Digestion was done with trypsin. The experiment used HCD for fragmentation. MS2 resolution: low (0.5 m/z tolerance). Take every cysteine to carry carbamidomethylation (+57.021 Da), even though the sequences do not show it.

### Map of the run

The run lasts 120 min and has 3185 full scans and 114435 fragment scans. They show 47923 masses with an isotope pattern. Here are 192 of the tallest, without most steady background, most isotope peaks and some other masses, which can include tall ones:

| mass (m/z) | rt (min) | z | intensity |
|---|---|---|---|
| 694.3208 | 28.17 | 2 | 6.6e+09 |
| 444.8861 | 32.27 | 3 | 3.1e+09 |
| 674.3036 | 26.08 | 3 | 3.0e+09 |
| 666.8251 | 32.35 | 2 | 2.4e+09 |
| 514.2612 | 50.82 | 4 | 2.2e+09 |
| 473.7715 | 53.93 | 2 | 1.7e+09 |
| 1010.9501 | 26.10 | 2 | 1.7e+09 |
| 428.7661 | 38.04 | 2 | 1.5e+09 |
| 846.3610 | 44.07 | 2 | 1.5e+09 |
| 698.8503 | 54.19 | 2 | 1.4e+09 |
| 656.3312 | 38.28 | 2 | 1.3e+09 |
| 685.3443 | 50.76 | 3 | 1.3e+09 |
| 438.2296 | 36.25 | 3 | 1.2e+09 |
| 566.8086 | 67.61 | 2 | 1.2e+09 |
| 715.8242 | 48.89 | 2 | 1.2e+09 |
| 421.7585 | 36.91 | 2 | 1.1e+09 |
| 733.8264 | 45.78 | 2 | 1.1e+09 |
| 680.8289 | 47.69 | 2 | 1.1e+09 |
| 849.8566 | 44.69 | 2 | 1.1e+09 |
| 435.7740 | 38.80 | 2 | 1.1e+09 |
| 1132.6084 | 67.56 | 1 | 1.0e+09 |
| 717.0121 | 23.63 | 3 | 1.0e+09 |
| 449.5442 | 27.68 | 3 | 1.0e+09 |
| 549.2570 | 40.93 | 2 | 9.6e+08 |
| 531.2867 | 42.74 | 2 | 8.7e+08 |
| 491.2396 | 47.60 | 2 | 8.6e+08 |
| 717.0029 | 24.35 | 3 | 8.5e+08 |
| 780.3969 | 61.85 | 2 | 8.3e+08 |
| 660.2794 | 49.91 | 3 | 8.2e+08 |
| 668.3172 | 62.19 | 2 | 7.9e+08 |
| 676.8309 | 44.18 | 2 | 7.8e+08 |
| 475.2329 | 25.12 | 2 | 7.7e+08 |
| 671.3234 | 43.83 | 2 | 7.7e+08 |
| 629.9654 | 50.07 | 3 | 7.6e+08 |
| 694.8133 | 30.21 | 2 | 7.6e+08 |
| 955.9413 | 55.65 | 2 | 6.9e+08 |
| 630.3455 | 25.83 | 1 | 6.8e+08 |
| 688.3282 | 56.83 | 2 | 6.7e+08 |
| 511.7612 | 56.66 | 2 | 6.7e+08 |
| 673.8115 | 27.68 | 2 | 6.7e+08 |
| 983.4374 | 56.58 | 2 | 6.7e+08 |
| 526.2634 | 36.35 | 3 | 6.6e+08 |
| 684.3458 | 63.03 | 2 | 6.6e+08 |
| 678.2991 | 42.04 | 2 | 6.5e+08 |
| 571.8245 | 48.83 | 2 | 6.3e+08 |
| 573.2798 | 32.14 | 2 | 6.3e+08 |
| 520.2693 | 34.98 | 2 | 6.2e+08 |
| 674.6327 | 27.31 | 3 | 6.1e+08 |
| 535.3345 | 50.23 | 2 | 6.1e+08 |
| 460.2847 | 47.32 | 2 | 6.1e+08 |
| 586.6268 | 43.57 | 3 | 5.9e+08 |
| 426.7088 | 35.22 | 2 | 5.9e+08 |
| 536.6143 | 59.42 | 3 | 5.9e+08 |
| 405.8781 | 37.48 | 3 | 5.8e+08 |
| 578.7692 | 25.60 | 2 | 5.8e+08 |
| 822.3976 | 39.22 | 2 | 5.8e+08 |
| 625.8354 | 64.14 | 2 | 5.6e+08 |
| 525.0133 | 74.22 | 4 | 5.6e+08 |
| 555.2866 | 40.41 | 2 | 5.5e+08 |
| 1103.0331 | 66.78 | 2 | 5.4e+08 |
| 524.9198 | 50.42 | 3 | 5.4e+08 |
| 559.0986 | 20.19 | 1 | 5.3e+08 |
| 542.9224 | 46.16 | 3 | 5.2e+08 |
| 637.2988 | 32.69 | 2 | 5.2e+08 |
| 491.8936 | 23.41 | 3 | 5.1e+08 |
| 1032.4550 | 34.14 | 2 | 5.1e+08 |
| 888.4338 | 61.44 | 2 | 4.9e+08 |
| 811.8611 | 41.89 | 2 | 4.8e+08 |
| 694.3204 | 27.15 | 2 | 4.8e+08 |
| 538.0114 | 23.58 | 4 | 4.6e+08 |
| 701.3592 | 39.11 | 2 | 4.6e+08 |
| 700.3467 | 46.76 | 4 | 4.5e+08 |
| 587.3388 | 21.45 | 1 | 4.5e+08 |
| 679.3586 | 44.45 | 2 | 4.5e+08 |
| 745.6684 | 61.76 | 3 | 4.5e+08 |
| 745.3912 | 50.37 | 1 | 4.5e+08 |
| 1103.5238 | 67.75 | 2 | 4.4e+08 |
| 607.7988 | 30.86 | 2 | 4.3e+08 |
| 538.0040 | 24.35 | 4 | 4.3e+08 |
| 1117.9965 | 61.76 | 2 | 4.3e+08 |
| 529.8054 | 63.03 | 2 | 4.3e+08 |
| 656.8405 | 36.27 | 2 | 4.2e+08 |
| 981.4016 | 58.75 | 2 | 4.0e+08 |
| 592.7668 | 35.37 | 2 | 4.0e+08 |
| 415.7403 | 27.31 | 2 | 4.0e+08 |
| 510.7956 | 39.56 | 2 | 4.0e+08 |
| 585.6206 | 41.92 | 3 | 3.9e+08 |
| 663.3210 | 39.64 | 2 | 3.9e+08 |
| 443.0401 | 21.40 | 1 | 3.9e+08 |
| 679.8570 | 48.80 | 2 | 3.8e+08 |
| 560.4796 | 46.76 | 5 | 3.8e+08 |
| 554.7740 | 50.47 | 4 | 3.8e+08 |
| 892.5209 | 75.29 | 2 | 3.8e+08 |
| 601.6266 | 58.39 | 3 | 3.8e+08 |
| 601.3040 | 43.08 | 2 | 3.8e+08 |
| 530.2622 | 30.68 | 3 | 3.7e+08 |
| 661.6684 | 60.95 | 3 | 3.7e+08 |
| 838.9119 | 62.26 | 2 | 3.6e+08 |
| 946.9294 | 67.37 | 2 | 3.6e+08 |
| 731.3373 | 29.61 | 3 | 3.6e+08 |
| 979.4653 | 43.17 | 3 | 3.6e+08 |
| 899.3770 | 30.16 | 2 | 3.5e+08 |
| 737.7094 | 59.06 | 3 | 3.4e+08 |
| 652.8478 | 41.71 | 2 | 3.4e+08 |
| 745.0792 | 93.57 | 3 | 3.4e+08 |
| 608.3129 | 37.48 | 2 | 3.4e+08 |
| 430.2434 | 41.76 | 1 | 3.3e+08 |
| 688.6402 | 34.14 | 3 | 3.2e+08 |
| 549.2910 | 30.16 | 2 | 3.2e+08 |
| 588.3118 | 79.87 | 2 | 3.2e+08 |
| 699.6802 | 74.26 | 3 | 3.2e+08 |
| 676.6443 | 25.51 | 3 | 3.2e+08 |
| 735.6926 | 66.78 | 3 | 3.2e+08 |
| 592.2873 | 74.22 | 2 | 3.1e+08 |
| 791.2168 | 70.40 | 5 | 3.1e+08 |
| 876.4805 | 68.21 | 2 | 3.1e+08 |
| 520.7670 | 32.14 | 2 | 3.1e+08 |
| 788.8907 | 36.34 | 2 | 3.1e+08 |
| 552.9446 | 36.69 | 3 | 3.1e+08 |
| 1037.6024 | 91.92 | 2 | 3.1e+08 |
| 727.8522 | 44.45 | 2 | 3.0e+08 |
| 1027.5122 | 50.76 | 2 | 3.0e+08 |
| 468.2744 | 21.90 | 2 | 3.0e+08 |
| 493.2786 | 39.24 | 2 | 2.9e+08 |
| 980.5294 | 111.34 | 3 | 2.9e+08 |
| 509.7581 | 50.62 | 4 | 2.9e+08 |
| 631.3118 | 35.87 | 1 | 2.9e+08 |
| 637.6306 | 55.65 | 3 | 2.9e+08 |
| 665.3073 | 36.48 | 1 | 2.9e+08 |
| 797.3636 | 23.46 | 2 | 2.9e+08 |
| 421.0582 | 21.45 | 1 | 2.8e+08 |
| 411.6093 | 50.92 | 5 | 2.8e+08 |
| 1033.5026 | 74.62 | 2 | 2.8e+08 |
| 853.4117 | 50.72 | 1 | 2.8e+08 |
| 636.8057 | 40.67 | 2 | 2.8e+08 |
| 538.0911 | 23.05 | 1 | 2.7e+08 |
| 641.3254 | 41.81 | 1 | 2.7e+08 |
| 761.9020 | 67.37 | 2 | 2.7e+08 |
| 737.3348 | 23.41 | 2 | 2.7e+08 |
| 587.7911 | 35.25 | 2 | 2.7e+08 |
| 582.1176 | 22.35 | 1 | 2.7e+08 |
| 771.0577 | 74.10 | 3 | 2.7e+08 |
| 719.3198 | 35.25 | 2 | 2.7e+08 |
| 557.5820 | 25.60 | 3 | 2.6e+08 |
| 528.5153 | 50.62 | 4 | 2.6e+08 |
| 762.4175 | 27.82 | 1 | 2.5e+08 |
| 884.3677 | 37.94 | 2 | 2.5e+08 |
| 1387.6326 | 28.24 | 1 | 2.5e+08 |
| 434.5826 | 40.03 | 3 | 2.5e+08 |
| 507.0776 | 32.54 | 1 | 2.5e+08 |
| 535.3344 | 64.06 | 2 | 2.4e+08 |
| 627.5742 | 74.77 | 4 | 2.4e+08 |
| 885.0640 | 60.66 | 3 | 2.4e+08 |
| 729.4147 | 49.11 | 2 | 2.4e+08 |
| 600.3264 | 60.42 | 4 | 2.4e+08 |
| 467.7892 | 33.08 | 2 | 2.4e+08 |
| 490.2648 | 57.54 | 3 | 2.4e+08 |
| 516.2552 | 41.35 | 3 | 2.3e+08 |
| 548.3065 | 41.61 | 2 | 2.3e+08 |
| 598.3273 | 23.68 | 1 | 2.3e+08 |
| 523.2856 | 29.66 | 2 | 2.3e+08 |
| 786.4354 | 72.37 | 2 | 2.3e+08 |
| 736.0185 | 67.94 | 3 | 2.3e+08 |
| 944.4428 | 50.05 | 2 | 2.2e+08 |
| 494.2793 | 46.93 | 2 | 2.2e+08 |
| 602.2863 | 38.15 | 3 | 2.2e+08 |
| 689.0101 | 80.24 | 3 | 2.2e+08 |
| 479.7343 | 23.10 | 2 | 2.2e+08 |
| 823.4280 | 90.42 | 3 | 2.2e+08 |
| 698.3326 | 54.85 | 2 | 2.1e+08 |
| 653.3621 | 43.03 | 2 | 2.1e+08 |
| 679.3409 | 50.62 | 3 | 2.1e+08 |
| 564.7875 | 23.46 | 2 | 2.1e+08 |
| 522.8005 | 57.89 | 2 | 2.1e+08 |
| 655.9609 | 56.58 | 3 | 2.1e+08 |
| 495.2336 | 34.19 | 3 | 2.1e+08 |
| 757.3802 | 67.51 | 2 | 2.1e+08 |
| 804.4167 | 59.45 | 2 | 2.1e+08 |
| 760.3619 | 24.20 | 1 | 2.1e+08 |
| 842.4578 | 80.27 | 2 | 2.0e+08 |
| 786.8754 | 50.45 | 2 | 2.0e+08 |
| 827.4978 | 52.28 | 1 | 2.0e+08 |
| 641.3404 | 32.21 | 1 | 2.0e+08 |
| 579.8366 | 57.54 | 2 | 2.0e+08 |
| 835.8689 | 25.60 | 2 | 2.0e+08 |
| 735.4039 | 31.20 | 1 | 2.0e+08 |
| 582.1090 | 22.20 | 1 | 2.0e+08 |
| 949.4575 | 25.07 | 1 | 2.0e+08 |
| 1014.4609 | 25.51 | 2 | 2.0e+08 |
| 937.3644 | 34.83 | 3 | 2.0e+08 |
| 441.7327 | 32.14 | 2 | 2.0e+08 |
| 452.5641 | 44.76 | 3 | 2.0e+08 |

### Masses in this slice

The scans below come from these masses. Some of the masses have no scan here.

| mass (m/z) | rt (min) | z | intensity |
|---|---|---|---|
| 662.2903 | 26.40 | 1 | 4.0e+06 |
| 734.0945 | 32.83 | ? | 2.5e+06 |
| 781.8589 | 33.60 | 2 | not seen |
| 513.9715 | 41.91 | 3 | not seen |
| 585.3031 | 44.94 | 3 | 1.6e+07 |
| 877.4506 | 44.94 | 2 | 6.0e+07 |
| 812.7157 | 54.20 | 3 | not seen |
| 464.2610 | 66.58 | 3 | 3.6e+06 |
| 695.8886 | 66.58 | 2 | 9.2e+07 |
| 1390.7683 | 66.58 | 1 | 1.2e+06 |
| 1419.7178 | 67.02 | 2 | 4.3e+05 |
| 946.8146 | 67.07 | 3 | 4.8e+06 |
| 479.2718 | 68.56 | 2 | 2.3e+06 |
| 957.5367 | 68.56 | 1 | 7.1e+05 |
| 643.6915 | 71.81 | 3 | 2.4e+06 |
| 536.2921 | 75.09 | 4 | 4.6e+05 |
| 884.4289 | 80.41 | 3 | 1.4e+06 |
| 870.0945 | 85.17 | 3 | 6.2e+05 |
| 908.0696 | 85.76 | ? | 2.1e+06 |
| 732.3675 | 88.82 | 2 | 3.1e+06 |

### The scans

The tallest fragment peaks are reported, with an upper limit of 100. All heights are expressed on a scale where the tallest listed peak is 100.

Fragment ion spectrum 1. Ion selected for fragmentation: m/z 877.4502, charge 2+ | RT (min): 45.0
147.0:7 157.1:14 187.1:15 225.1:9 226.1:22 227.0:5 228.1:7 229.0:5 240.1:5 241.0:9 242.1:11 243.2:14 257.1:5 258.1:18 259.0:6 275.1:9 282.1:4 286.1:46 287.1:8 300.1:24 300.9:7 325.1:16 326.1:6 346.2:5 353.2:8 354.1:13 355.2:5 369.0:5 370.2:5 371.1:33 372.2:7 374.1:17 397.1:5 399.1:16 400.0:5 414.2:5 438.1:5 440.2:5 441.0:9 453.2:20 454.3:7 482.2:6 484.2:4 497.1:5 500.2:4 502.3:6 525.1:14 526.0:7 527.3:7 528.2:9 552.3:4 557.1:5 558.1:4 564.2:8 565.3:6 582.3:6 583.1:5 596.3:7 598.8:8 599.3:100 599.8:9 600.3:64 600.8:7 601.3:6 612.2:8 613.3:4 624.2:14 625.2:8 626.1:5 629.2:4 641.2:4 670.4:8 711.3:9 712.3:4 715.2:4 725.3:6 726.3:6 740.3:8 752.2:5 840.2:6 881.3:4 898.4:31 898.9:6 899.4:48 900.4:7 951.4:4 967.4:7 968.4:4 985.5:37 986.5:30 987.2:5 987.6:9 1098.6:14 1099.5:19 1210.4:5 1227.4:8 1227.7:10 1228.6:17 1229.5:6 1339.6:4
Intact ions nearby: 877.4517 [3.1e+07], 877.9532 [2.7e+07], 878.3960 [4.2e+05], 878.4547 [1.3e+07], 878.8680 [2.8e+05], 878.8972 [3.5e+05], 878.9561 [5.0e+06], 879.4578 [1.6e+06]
What it could be:
#1 VGELQELSPSDPQVQK (prob. 0.99)
Matched peaks: 147.0 -> y1, 157.1 -> b2, 257.1 -> y2-H2O, 258.1 -> a3 or y2-NH3, 275.1 -> y2, 286.1 -> b3, 371.1 -> a4, 374.1 -> y3, 399.1 -> b4, 400.0 -> b4 isotope, 502.3 -> y4, 527.3 -> b5, 582.3 -> y5-NH3, 599.3 -> y5, 752.2 -> b7-NH3, 881.3 -> y8-NH3, 898.4 -> y8, 967.4 -> y9-H2O, 985.5 -> y9, 986.5 -> y9 isotope, 1098.6 -> y10, 1227.7 -> y11

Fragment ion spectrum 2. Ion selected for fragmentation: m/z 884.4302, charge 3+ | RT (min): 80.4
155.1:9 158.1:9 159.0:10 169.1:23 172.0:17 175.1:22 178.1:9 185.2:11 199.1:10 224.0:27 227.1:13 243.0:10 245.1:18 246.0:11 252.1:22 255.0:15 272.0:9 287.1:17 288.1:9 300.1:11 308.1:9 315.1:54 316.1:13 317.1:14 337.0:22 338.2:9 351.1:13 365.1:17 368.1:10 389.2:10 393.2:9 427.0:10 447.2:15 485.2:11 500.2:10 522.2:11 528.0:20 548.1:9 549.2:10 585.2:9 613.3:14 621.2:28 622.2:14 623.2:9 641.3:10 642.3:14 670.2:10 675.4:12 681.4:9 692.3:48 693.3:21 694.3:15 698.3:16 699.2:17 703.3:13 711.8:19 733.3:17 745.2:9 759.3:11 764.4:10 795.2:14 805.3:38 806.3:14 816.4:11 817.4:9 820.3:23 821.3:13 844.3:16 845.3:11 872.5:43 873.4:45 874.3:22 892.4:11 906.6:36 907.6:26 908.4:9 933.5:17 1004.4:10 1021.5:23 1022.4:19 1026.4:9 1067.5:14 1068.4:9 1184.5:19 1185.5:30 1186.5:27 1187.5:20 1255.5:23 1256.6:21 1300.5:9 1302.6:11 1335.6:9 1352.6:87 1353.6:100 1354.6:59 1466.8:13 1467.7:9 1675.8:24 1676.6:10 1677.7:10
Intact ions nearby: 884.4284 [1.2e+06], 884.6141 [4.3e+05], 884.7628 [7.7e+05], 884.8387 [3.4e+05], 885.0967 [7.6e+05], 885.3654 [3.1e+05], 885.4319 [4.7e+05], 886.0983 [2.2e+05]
What it could be: none found

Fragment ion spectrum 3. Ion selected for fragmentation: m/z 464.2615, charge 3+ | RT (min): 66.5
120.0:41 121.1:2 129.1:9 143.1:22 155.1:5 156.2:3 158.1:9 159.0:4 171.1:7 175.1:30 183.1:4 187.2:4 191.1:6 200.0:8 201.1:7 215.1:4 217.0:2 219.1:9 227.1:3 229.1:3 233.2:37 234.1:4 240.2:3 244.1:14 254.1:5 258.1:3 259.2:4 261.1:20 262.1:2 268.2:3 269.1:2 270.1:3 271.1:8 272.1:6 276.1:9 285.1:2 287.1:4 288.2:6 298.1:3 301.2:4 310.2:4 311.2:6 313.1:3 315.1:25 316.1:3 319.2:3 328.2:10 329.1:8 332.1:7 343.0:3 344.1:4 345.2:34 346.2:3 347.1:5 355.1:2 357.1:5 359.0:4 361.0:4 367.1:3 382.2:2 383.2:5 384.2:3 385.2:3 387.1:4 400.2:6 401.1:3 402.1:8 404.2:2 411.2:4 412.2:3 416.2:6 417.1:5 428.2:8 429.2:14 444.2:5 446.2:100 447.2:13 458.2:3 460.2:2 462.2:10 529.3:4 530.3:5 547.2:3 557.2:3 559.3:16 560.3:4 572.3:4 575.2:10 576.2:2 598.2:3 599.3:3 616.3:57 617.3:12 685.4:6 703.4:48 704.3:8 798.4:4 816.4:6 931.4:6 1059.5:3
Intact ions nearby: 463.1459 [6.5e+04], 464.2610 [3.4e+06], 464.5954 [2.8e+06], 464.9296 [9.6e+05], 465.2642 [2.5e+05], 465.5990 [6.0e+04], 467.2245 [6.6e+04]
What it could be:
#1 IFAGADLSGITGIR (prob. 0.99)
Matched peaks: 120.0 -> imm(F), 158.1 -> y1-NH3, 175.1 -> y1, 233.2 -> a2, 261.1 -> b2, 288.2 -> y2, 328.2 -> y3-NH3, 332.1 -> b3, 345.2 -> y3, 428.2 -> y4-H2O, 429.2 -> y4-NH3, 446.2 -> y4, 447.2 -> y4 isotope, 460.2 -> b5, 530.3 -> y11++, 559.3 -> y5, 560.3 -> y5 isotope, 575.2 -> b6, 576.2 -> b6 isotope, 616.3 -> y6, 617.3 -> y6 isotope, 703.4 -> y7, 704.3 -> y7 isotope, 816.4 -> y8, 931.4 -> y9, 1059.5 -> y11

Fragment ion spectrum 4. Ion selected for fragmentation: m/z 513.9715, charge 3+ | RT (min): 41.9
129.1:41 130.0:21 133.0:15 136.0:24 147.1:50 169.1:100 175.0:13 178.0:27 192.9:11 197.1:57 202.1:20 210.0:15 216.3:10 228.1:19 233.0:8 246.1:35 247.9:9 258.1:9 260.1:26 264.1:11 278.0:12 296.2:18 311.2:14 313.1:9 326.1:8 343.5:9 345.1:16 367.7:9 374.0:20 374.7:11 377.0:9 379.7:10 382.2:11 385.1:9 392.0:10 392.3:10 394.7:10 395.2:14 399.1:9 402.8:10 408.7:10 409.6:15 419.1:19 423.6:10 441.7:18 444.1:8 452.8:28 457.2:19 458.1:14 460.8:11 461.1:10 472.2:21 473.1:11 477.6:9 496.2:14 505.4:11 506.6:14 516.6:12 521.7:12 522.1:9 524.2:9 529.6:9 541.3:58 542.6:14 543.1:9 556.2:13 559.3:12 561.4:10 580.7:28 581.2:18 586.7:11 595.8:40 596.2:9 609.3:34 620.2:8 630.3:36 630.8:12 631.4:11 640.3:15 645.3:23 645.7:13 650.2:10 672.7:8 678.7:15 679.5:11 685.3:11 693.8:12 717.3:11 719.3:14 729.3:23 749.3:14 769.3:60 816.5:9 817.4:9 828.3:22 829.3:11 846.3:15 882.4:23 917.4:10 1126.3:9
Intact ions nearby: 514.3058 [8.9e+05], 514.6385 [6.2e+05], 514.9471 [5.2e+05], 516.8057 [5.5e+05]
What it could be:
#1 SPPILKSEEVTVIK (prob. 0.99)
Matched peaks: 129.1 -> y1-H2O, 147.1 -> y1, 260.1 -> y2, 395.2 -> b4, 409.6 -> y7++, 452.8 -> y8++ or y12+++, 541.3 -> b10++, 559.3 -> y5, 630.3 -> y11++, 678.7 -> y12++

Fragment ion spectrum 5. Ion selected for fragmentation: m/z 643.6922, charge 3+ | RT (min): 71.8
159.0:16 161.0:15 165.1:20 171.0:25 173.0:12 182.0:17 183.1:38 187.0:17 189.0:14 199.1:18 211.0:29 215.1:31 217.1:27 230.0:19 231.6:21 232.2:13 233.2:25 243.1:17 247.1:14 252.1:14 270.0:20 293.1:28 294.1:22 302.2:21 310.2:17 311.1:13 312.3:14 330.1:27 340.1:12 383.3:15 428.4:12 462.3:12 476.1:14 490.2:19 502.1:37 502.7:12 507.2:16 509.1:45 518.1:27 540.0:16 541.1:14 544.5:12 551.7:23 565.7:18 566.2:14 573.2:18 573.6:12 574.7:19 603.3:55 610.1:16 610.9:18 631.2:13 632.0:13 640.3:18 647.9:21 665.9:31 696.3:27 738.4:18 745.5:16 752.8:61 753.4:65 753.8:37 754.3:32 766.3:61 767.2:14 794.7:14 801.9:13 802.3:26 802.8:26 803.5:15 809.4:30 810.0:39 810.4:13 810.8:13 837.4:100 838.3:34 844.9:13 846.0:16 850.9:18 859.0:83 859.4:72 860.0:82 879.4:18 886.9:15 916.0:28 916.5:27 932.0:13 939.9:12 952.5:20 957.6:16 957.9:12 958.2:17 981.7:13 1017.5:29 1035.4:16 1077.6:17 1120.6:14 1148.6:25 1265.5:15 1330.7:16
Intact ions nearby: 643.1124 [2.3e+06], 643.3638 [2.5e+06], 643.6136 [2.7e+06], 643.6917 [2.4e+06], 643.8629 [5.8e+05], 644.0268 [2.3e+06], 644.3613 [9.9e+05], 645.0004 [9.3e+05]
What it could be:
#1 RHPVLYAPTILSVATQY (prob. 0.99)
Matched peaks: 182.0 -> y1, 302.2 -> b5++, 310.2 -> y2, 490.2 -> b4, 603.3 -> b5, 631.2 -> b11++, 665.9 -> b12-H2O++, 766.3 -> b6, 767.2 -> b6 isotope, 837.4 -> b7, 838.3 -> b7 isotope, 886.9 -> y16++, 1035.4 -> b9, 1148.6 -> b10

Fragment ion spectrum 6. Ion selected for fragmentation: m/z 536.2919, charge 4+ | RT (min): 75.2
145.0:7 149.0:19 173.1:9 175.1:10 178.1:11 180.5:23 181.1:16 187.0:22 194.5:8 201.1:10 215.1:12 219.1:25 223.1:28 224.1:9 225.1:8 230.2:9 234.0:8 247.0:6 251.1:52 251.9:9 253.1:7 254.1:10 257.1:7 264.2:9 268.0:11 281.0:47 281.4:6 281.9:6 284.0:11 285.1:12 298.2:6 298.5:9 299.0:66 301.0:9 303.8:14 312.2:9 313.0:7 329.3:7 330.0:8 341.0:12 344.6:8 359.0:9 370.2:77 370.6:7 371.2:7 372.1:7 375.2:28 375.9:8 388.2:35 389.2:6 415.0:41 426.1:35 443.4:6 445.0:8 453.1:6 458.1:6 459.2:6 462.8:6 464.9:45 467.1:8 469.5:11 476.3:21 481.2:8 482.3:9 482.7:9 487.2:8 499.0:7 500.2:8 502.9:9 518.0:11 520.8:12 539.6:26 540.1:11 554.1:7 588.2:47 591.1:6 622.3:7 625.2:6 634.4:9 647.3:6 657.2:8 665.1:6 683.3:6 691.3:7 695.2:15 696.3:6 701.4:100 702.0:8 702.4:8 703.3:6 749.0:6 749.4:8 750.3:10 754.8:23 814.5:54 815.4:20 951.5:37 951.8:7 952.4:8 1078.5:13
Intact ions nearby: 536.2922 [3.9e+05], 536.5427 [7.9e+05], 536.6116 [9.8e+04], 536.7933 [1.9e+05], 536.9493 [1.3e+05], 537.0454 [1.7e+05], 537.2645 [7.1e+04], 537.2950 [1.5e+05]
What it could be:
#1 HLHFVDVDDLHIITQALR (prob. 0.99)
Matched peaks: 175.1 -> y1, 194.5 -> b3++, 223.1 -> a2, 251.1 -> b2, 268.0 -> b4++, 370.2 -> b3-H2O, 375.2 -> b6++, 388.2 -> b3, 389.2 -> b3 isotope, 476.3 -> y8++, 482.3 -> b8++, 487.2 -> y4, 539.6 -> b9++, 588.2 -> y5, 634.4 -> b5, 701.4 -> y6, 749.4 -> b6, 754.8 -> y13++, 814.5 -> y7, 815.4 -> y7 isotope, 951.5 -> y8, 1078.5 -> b9

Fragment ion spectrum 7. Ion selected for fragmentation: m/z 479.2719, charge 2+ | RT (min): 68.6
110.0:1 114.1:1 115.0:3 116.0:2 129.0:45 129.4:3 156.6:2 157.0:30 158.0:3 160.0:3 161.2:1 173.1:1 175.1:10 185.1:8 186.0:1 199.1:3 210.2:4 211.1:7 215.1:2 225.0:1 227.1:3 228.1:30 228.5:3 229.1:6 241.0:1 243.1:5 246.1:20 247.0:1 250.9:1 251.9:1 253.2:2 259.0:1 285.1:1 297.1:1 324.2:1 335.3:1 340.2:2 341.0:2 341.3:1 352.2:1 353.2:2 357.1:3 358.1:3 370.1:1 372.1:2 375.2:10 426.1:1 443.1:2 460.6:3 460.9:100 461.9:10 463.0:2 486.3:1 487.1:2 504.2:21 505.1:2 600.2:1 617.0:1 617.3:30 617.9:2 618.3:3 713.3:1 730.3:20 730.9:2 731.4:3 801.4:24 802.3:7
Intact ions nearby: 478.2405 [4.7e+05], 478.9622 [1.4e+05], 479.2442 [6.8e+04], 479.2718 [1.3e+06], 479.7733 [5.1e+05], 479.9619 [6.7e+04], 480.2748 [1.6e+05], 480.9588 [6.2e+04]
What it could be:
#1 (carb)-IALLEEAR (prob. 0.85)
Matched peaks: 129.0 -> a1, 157.0 -> b1, 175.1 -> y1, 210.2 -> b2-H2O, 228.1 -> b2, 246.1 -> y2, 341.0 -> b3, 357.1 -> y3-H2O, 375.2 -> y3, 487.1 -> y4-NH3, 504.2 -> y4, 505.1 -> y4 isotope, 617.3 -> y5, 730.3 -> y6, 801.4 -> y7, 802.3 -> y7 isotope

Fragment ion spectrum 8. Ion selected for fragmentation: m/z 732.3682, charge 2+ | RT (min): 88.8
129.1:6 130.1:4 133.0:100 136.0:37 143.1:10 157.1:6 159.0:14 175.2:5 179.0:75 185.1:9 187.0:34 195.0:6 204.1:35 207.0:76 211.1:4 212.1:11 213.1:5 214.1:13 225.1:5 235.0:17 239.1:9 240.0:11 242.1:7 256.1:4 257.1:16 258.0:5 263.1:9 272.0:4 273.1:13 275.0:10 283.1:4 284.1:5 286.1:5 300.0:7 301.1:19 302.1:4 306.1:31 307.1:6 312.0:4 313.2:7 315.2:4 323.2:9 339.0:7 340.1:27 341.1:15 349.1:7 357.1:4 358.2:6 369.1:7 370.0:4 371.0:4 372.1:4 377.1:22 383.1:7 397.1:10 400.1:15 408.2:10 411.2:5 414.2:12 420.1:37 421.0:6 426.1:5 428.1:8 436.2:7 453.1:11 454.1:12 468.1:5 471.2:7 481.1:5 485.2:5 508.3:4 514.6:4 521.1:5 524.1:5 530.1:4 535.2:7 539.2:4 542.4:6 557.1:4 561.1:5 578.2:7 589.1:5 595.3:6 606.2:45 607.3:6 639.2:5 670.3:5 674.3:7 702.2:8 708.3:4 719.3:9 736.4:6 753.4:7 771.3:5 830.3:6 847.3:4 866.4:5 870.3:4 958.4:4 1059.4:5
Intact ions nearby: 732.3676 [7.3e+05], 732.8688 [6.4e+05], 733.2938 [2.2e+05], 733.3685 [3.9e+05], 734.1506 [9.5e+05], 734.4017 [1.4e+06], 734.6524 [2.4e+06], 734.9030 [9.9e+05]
What it could be:
#1 (carb)-YVNWIQQTIAAN (prob. 0.90)
Matched peaks: 133.0 -> y1, 136.0 -> imm(Y), 159.0 -> imm(W), 179.0 -> a1, 187.0 -> y2-NH3, 204.1 -> y2, 207.0 -> b1, 257.1 -> y3-H2O, 275.0 -> y3, 306.1 -> b2, 420.1 -> b3, 421.0 -> b3 isotope, 471.2 -> y5-H2O, 578.2 -> a4, 589.1 -> b4-NH3, 606.2 -> b4, 607.3 -> b4 isotope, 702.2 -> b5-NH3, 719.3 -> b5, 830.3 -> b6-NH3, 847.3 -> b6, 958.4 -> b7-NH3, 1059.4 -> b8-NH3

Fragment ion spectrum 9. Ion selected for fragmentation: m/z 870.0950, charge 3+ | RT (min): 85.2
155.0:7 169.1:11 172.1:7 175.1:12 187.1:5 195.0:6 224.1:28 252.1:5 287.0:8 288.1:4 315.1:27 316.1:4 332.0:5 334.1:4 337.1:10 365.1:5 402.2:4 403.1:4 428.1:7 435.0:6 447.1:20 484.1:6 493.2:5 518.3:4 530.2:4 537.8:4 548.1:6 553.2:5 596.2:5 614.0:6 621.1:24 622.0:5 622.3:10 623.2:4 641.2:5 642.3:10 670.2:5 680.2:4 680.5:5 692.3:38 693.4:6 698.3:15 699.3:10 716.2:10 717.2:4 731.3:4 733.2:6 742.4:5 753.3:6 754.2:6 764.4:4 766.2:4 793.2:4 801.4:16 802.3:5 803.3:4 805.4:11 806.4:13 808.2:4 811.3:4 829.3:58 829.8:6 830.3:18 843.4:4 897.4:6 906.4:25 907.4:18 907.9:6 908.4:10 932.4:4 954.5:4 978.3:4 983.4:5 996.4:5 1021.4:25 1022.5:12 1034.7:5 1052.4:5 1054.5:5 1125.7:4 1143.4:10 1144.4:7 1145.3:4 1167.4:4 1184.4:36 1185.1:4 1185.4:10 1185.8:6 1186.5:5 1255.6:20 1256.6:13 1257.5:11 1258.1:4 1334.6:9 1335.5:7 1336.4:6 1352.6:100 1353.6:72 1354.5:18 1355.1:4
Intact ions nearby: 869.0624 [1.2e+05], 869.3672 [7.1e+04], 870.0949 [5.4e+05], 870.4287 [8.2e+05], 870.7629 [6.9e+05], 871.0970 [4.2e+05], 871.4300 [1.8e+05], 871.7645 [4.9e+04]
What it could be:
#1 GHGIYLGMPGCLPAYDTLAGEFIR (prob. 0.99)
Matched peaks: 175.1 -> y1, 195.0 -> b2, 224.1 -> a3, 252.1 -> b3, 337.1 -> a4, 365.1 -> b4, 692.3 -> y6, 693.4 -> y6 isotope, 698.3 -> b7, 801.4 -> a8, 805.4 -> y7, 829.3 -> b8, 906.4 -> y8, 907.4 -> y8 isotope, 983.4 -> b10, 1021.4 -> y9, 1022.5 -> y9 isotope, 1143.4 -> b11, 1144.4 -> b11 isotope, 1184.4 -> y10, 1255.6 -> y11, 1334.6 -> y12-H2O, 1352.6 -> y12

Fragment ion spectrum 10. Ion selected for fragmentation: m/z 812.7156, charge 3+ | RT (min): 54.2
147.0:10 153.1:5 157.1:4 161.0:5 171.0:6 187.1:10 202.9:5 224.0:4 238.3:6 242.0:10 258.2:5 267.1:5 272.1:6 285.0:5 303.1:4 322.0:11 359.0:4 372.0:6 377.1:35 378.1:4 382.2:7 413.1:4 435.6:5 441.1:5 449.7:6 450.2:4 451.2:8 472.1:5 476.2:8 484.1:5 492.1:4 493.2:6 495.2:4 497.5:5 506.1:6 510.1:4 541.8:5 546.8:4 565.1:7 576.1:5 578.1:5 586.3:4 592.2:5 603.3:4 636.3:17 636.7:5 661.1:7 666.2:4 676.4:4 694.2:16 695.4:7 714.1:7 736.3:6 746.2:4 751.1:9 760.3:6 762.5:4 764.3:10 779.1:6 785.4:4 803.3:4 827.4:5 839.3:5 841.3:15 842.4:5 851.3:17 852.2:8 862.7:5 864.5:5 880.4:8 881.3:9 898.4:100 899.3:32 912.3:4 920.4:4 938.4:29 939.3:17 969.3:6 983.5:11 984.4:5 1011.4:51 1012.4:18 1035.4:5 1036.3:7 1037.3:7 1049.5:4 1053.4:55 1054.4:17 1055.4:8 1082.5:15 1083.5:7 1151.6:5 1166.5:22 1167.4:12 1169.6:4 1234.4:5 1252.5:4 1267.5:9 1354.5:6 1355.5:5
What it could be:
#1 ALHENEFGIASTLDSSQCVTEK (prob. 0.99)
Matched peaks: 147.0 -> y1, 157.1 -> a2, 322.0 -> b3, 377.1 -> y3, 378.1 -> y3 isotope, 451.2 -> b4, 476.2 -> y4, 565.1 -> b5, 636.3 -> y5, 694.2 -> b6, 695.4 -> b6 isotope, 764.3 -> y6, 841.3 -> b7, 842.4 -> b7 isotope, 851.3 -> y7, 852.2 -> y7 isotope, 881.3 -> b8-NH3, 898.4 -> b8, 899.3 -> b8 isotope, 920.4 -> y8-H2O, 938.4 -> y8, 939.3 -> y8 isotope, 983.5 -> a9, 1011.4 -> b9, 1012.4 -> b9 isotope, 1035.4 -> y9-H2O, 1053.4 -> y9, 1054.4 -> y9 isotope, 1082.5 -> b10, 1083.5 -> b10 isotope, 1166.5 -> y10, 1167.4 -> y10 isotope, 1169.6 -> b11, 1252.5 -> b12-H2O, 1267.5 -> y11, 1354.5 -> y12, 1355.5 -> y12 isotope

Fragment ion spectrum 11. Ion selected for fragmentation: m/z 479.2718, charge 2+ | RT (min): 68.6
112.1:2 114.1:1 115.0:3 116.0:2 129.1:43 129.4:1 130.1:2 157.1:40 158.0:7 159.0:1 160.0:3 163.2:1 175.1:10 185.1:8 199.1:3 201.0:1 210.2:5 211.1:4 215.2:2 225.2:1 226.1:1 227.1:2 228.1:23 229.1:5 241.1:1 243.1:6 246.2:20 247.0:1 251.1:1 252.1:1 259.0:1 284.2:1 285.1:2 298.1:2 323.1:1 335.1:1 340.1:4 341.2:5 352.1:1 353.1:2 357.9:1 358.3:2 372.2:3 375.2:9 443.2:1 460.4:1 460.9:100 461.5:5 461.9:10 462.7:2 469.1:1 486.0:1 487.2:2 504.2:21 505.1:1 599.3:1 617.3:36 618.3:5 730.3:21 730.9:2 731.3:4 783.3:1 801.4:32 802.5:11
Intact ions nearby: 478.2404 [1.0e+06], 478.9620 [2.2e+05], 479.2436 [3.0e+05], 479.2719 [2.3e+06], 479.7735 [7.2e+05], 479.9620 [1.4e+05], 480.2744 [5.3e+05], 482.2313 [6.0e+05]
Same precursor as scan 7 and at about the same time. The peaks in common include scan 7's b3, y1, y2, y3, y4, y5, y6 and y7.
What it could be:
#1 (carb)-IALLEEAR (prob. 0.85)
Matched peaks: 129.1 -> a1, 157.1 -> b1, 175.1 -> y1, 210.2 -> b2-H2O, 228.1 -> b2, 246.2 -> y2, 341.2 -> b3, 375.2 -> y3, 504.2 -> y4, 505.1 -> y4 isotope, 617.3 -> y5, 618.3 -> y5 isotope, 730.3 -> y6, 801.4 -> y7, 802.5 -> y7 isotope

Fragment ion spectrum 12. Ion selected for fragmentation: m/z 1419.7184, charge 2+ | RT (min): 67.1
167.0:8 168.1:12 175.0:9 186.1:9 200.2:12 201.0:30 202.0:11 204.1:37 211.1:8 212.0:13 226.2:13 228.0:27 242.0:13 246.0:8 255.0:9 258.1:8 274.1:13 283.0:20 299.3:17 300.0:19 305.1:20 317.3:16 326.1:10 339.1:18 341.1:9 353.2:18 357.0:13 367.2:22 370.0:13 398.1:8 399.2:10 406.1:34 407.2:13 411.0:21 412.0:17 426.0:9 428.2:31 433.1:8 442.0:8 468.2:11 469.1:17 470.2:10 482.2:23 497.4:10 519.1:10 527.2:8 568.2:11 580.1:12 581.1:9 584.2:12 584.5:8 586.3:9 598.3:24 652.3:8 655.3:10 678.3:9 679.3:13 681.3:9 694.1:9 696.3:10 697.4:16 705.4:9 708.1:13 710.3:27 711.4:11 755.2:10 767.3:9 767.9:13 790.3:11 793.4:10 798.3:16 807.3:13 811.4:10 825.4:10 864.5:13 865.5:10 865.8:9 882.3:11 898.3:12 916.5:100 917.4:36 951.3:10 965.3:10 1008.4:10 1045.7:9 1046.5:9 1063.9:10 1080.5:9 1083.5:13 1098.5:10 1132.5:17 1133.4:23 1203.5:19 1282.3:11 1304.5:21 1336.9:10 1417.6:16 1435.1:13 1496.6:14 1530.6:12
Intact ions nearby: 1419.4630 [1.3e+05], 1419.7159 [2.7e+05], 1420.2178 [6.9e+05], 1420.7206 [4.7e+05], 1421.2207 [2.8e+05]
What it could be:
#1 AEVQVGLQPGQGEQLTASEPNWLTTGK (prob. 0.95)
Matched peaks: 186.1 -> y2-H2O, 201.0 -> b2, 204.1 -> y2, 300.0 -> b3, 305.1 -> y3, 406.1 -> y4, 407.2 -> y4 isotope, 411.0 -> b4-NH3, 428.2 -> b4, 519.1 -> y5, 527.2 -> b5, 584.2 -> b6, 679.3 -> b7-H2O, 697.4 -> b7, 705.4 -> y6, 807.3 -> b8-H2O, 825.4 -> b8, 898.3 -> y8-H2O, 916.5 -> y8, 917.4 -> y8 isotope, 1132.5 -> y10, 1203.5 -> y11, 1304.5 -> y12, 1417.6 -> y13

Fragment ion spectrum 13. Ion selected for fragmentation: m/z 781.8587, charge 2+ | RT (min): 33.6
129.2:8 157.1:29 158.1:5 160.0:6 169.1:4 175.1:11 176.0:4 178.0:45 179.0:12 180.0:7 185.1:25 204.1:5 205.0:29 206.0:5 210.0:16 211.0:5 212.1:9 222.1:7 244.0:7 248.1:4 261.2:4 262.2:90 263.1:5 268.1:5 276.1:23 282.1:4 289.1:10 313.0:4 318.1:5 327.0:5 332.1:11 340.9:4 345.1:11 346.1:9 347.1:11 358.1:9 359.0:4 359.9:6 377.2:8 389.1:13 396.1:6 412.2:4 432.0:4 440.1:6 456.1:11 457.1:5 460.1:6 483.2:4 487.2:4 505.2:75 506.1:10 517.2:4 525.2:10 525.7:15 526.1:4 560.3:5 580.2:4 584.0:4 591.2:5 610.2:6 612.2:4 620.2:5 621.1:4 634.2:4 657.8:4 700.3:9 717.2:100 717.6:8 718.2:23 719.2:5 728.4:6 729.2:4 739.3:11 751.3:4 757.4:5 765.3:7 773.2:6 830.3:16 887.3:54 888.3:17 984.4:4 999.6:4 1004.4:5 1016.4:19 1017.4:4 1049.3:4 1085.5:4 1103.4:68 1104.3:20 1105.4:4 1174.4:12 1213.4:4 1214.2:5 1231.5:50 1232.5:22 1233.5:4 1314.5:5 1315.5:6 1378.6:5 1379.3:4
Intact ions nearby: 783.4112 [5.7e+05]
What it could be:
#1 AIM(ox)GASEGLPDGADSR (prob. 0.99)
Matched peaks: 157.1 -> a2 or y1-H2O, 175.1 -> y1, 185.1 -> b2, 244.0 -> y2-H2O, 262.2 -> y2, 332.1 -> b3, 377.2 -> y3, 389.1 -> b4, 460.1 -> b5, 487.2 -> y5-H2O, 505.2 -> y5, 506.1 -> y5 isotope, 620.2 -> y6, 700.3 -> y7-NH3, 717.2 -> y7, 830.3 -> y8, 887.3 -> y9, 888.3 -> y9 isotope, 1016.4 -> y10, 1017.4 -> y10 isotope, 1085.5 -> y11-H2O, 1103.4 -> y11, 1104.3 -> y11 isotope, 1174.4 -> y12, 1213.4 -> y13-H2O, 1231.5 -> y13, 1232.5 -> y13 isotope, 1378.6 -> y14

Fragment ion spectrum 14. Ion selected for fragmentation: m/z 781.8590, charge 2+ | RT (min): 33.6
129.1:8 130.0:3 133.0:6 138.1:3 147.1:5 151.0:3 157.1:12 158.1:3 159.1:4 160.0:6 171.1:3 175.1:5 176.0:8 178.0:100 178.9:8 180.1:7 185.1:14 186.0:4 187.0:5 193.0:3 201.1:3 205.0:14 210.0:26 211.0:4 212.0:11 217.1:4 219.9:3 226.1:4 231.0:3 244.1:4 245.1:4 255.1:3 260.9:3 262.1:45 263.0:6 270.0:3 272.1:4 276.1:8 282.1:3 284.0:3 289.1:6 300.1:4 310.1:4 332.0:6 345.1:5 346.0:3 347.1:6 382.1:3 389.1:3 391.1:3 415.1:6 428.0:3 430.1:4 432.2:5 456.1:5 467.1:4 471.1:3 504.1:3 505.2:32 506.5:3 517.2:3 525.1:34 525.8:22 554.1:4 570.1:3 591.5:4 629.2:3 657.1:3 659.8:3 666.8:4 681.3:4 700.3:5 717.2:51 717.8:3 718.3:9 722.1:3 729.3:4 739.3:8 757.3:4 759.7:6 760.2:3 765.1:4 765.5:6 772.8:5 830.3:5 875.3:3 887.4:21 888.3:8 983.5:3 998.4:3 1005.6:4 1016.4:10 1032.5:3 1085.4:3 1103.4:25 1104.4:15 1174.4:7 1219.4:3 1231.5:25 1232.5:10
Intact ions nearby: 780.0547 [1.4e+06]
The same precursor as scan 13 and at about the same time. The peaks in common include scan 13's y5, y7, y8, y9, y10, y11, y12 and y13.
What it could be:
#1 AIM(ox)GASEGLPDGADSR (prob. 0.99)
Matched peaks: 157.1 -> a2 or y1-H2O, 175.1 -> y1, 185.1 -> b2, 244.1 -> y2-H2O, 245.1 -> y2-NH3, 262.1 -> y2, 332.0 -> b3, 389.1 -> b4, 430.1 -> y4-H2O, 432.2 -> a5, 505.2 -> y5, 700.3 -> y7-NH3, 717.2 -> y7, 830.3 -> y8, 887.4 -> y9, 888.3 -> y9 isotope, 998.4 -> y10-H2O, 1016.4 -> y10, 1085.4 -> y11-H2O, 1103.4 -> y11, 1104.4 -> y11 isotope, 1174.4 -> y12, 1231.5 -> y13, 1232.5 -> y13 isotope

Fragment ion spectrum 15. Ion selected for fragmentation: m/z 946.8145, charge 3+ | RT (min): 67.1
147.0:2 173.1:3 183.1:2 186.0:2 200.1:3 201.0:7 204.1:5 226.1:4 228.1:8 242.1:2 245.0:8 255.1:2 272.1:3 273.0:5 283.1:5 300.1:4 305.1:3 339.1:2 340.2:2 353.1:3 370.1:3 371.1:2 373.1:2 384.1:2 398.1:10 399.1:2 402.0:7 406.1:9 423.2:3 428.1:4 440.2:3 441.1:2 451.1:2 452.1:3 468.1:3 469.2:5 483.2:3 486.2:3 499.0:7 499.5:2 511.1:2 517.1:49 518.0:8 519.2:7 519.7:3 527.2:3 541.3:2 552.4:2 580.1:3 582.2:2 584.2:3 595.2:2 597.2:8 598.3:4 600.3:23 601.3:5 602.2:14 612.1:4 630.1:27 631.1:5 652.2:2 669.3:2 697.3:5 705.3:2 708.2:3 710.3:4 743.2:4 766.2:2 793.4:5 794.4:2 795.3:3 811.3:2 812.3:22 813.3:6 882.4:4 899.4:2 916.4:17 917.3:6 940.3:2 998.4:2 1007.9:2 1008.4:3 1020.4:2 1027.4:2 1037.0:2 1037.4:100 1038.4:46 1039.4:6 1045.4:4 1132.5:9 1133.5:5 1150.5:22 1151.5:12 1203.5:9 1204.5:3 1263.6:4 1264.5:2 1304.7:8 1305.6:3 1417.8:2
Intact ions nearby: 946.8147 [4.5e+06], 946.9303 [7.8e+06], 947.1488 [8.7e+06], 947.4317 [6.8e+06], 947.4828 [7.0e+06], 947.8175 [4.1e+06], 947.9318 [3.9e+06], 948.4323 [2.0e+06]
Same neutral mass as scan 12, at another charge and at about the same time. Recurring here: scan 12's y3, y4, y6, y8, y10, y11, y12 and y13.
What it could be:
#1 AEVQVGLQPGQGEQLTASEPNWLTTGK (prob. 0.99)
Matched peaks: 147.0 -> y1, 173.1 -> a2, 186.0 -> y2-H2O, 201.0 -> b2, 204.1 -> y2, 272.1 -> a3, 300.1 -> b3, 305.1 -> y3, 353.1 -> y6++, 406.1 -> y4, 428.1 -> b4, 527.2 -> b5, 584.2 -> b6, 602.2 -> y11++, 697.3 -> b7, 705.3 -> y6, 899.4 -> y8-NH3, 916.4 -> y8, 917.3 -> y8 isotope, 1045.4 -> y9, 1132.5 -> y10, 1133.5 -> y10 isotope, 1203.5 -> y11, 1204.5 -> y11 isotope, 1304.7 -> y12, 1305.6 -> y12 isotope, 1417.8 -> y13

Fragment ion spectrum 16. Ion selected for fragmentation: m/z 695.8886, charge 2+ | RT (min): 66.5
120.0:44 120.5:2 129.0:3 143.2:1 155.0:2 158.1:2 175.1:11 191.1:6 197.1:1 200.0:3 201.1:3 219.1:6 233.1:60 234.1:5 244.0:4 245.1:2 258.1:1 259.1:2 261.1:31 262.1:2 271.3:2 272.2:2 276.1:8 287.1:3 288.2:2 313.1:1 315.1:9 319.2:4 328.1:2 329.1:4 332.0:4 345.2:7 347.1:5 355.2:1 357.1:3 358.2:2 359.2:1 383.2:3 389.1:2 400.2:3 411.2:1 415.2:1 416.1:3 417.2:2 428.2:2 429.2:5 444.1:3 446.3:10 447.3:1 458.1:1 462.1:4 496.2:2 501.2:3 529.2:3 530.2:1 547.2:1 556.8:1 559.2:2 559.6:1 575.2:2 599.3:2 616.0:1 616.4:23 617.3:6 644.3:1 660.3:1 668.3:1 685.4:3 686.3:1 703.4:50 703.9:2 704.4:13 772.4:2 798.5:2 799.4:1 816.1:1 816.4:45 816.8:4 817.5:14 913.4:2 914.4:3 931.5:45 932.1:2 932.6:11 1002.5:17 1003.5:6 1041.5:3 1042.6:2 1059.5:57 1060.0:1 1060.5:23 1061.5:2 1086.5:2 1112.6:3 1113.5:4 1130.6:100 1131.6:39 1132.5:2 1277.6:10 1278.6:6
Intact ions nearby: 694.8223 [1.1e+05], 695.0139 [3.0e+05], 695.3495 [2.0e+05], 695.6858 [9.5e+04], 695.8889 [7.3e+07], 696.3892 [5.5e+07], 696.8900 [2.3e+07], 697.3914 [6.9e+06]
Same neutral mass as scan 3, in a different charge state and at about the same time. Recurring here: that scan's y2, y3, y4, y6, y7, y8, y9 and y11.
What it could be:
#1 IFAGADLSGITGIR (prob. 0.99)
Matched peaks: 120.0 -> imm(F), 175.1 -> y1, 233.1 -> a2, 261.1 -> b2, 288.2 -> y2, 315.1 -> b3-NH3, 328.1 -> y3-NH3, 332.0 -> b3, 345.2 -> y3, 428.2 -> y4-H2O, 429.2 -> y4-NH3, 446.3 -> y4, 447.3 -> y4 isotope, 599.3 -> y6-NH3, 616.4 -> y6, 617.3 -> y6 isotope, 685.4 -> y7-H2O, 703.4 -> y7, 816.4 -> y8, 914.4 -> y9-NH3, 931.5 -> y9, 1002.5 -> y10, 1003.5 -> y10 isotope, 1041.5 -> y11-H2O, 1059.5 -> y11, 1112.6 -> y12-H2O, 1113.5 -> y12-NH3, 1130.6 -> y12, 1131.6 -> y12 isotope, 1277.6 -> y13, 1278.6 -> y13 isotope

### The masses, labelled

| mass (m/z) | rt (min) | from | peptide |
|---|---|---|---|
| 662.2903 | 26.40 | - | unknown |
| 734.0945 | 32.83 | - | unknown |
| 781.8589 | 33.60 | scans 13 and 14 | AIM(ox)GASEGLPDGADSR |
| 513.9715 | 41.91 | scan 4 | SPPILKSEEVTVIK |
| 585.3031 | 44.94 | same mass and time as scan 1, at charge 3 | VGELQELSPSDPQVQK |
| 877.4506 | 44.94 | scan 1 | VGELQELSPSDPQVQK |
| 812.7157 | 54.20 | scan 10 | ALHENEFGIASTLDSSQCVTEK |
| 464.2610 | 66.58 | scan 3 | IFAGADLSGITGIR |
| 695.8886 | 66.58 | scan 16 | IFAGADLSGITGIR |
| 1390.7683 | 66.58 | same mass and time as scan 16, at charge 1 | IFAGADLSGITGIR |
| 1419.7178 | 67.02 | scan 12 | AEVQVGLQPGQGEQLTASEPNWLTTGK |
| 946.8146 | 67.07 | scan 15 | AEVQVGLQPGQGEQLTASEPNWLTTGK |
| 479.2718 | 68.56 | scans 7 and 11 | (carb)-IALLEEAR |
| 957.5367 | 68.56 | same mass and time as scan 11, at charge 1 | (carb)-IALLEEAR |
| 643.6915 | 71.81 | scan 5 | RHPVLYAPTILSVATQY |
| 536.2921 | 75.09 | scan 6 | HLHFVDVDDLHIITQALR |
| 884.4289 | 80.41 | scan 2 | unknown |
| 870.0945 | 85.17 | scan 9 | GHGIYLGMPGCLPAYDTLAGEFIR |
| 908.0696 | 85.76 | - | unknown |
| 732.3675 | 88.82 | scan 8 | (carb)-YVNWIQQTIAAN |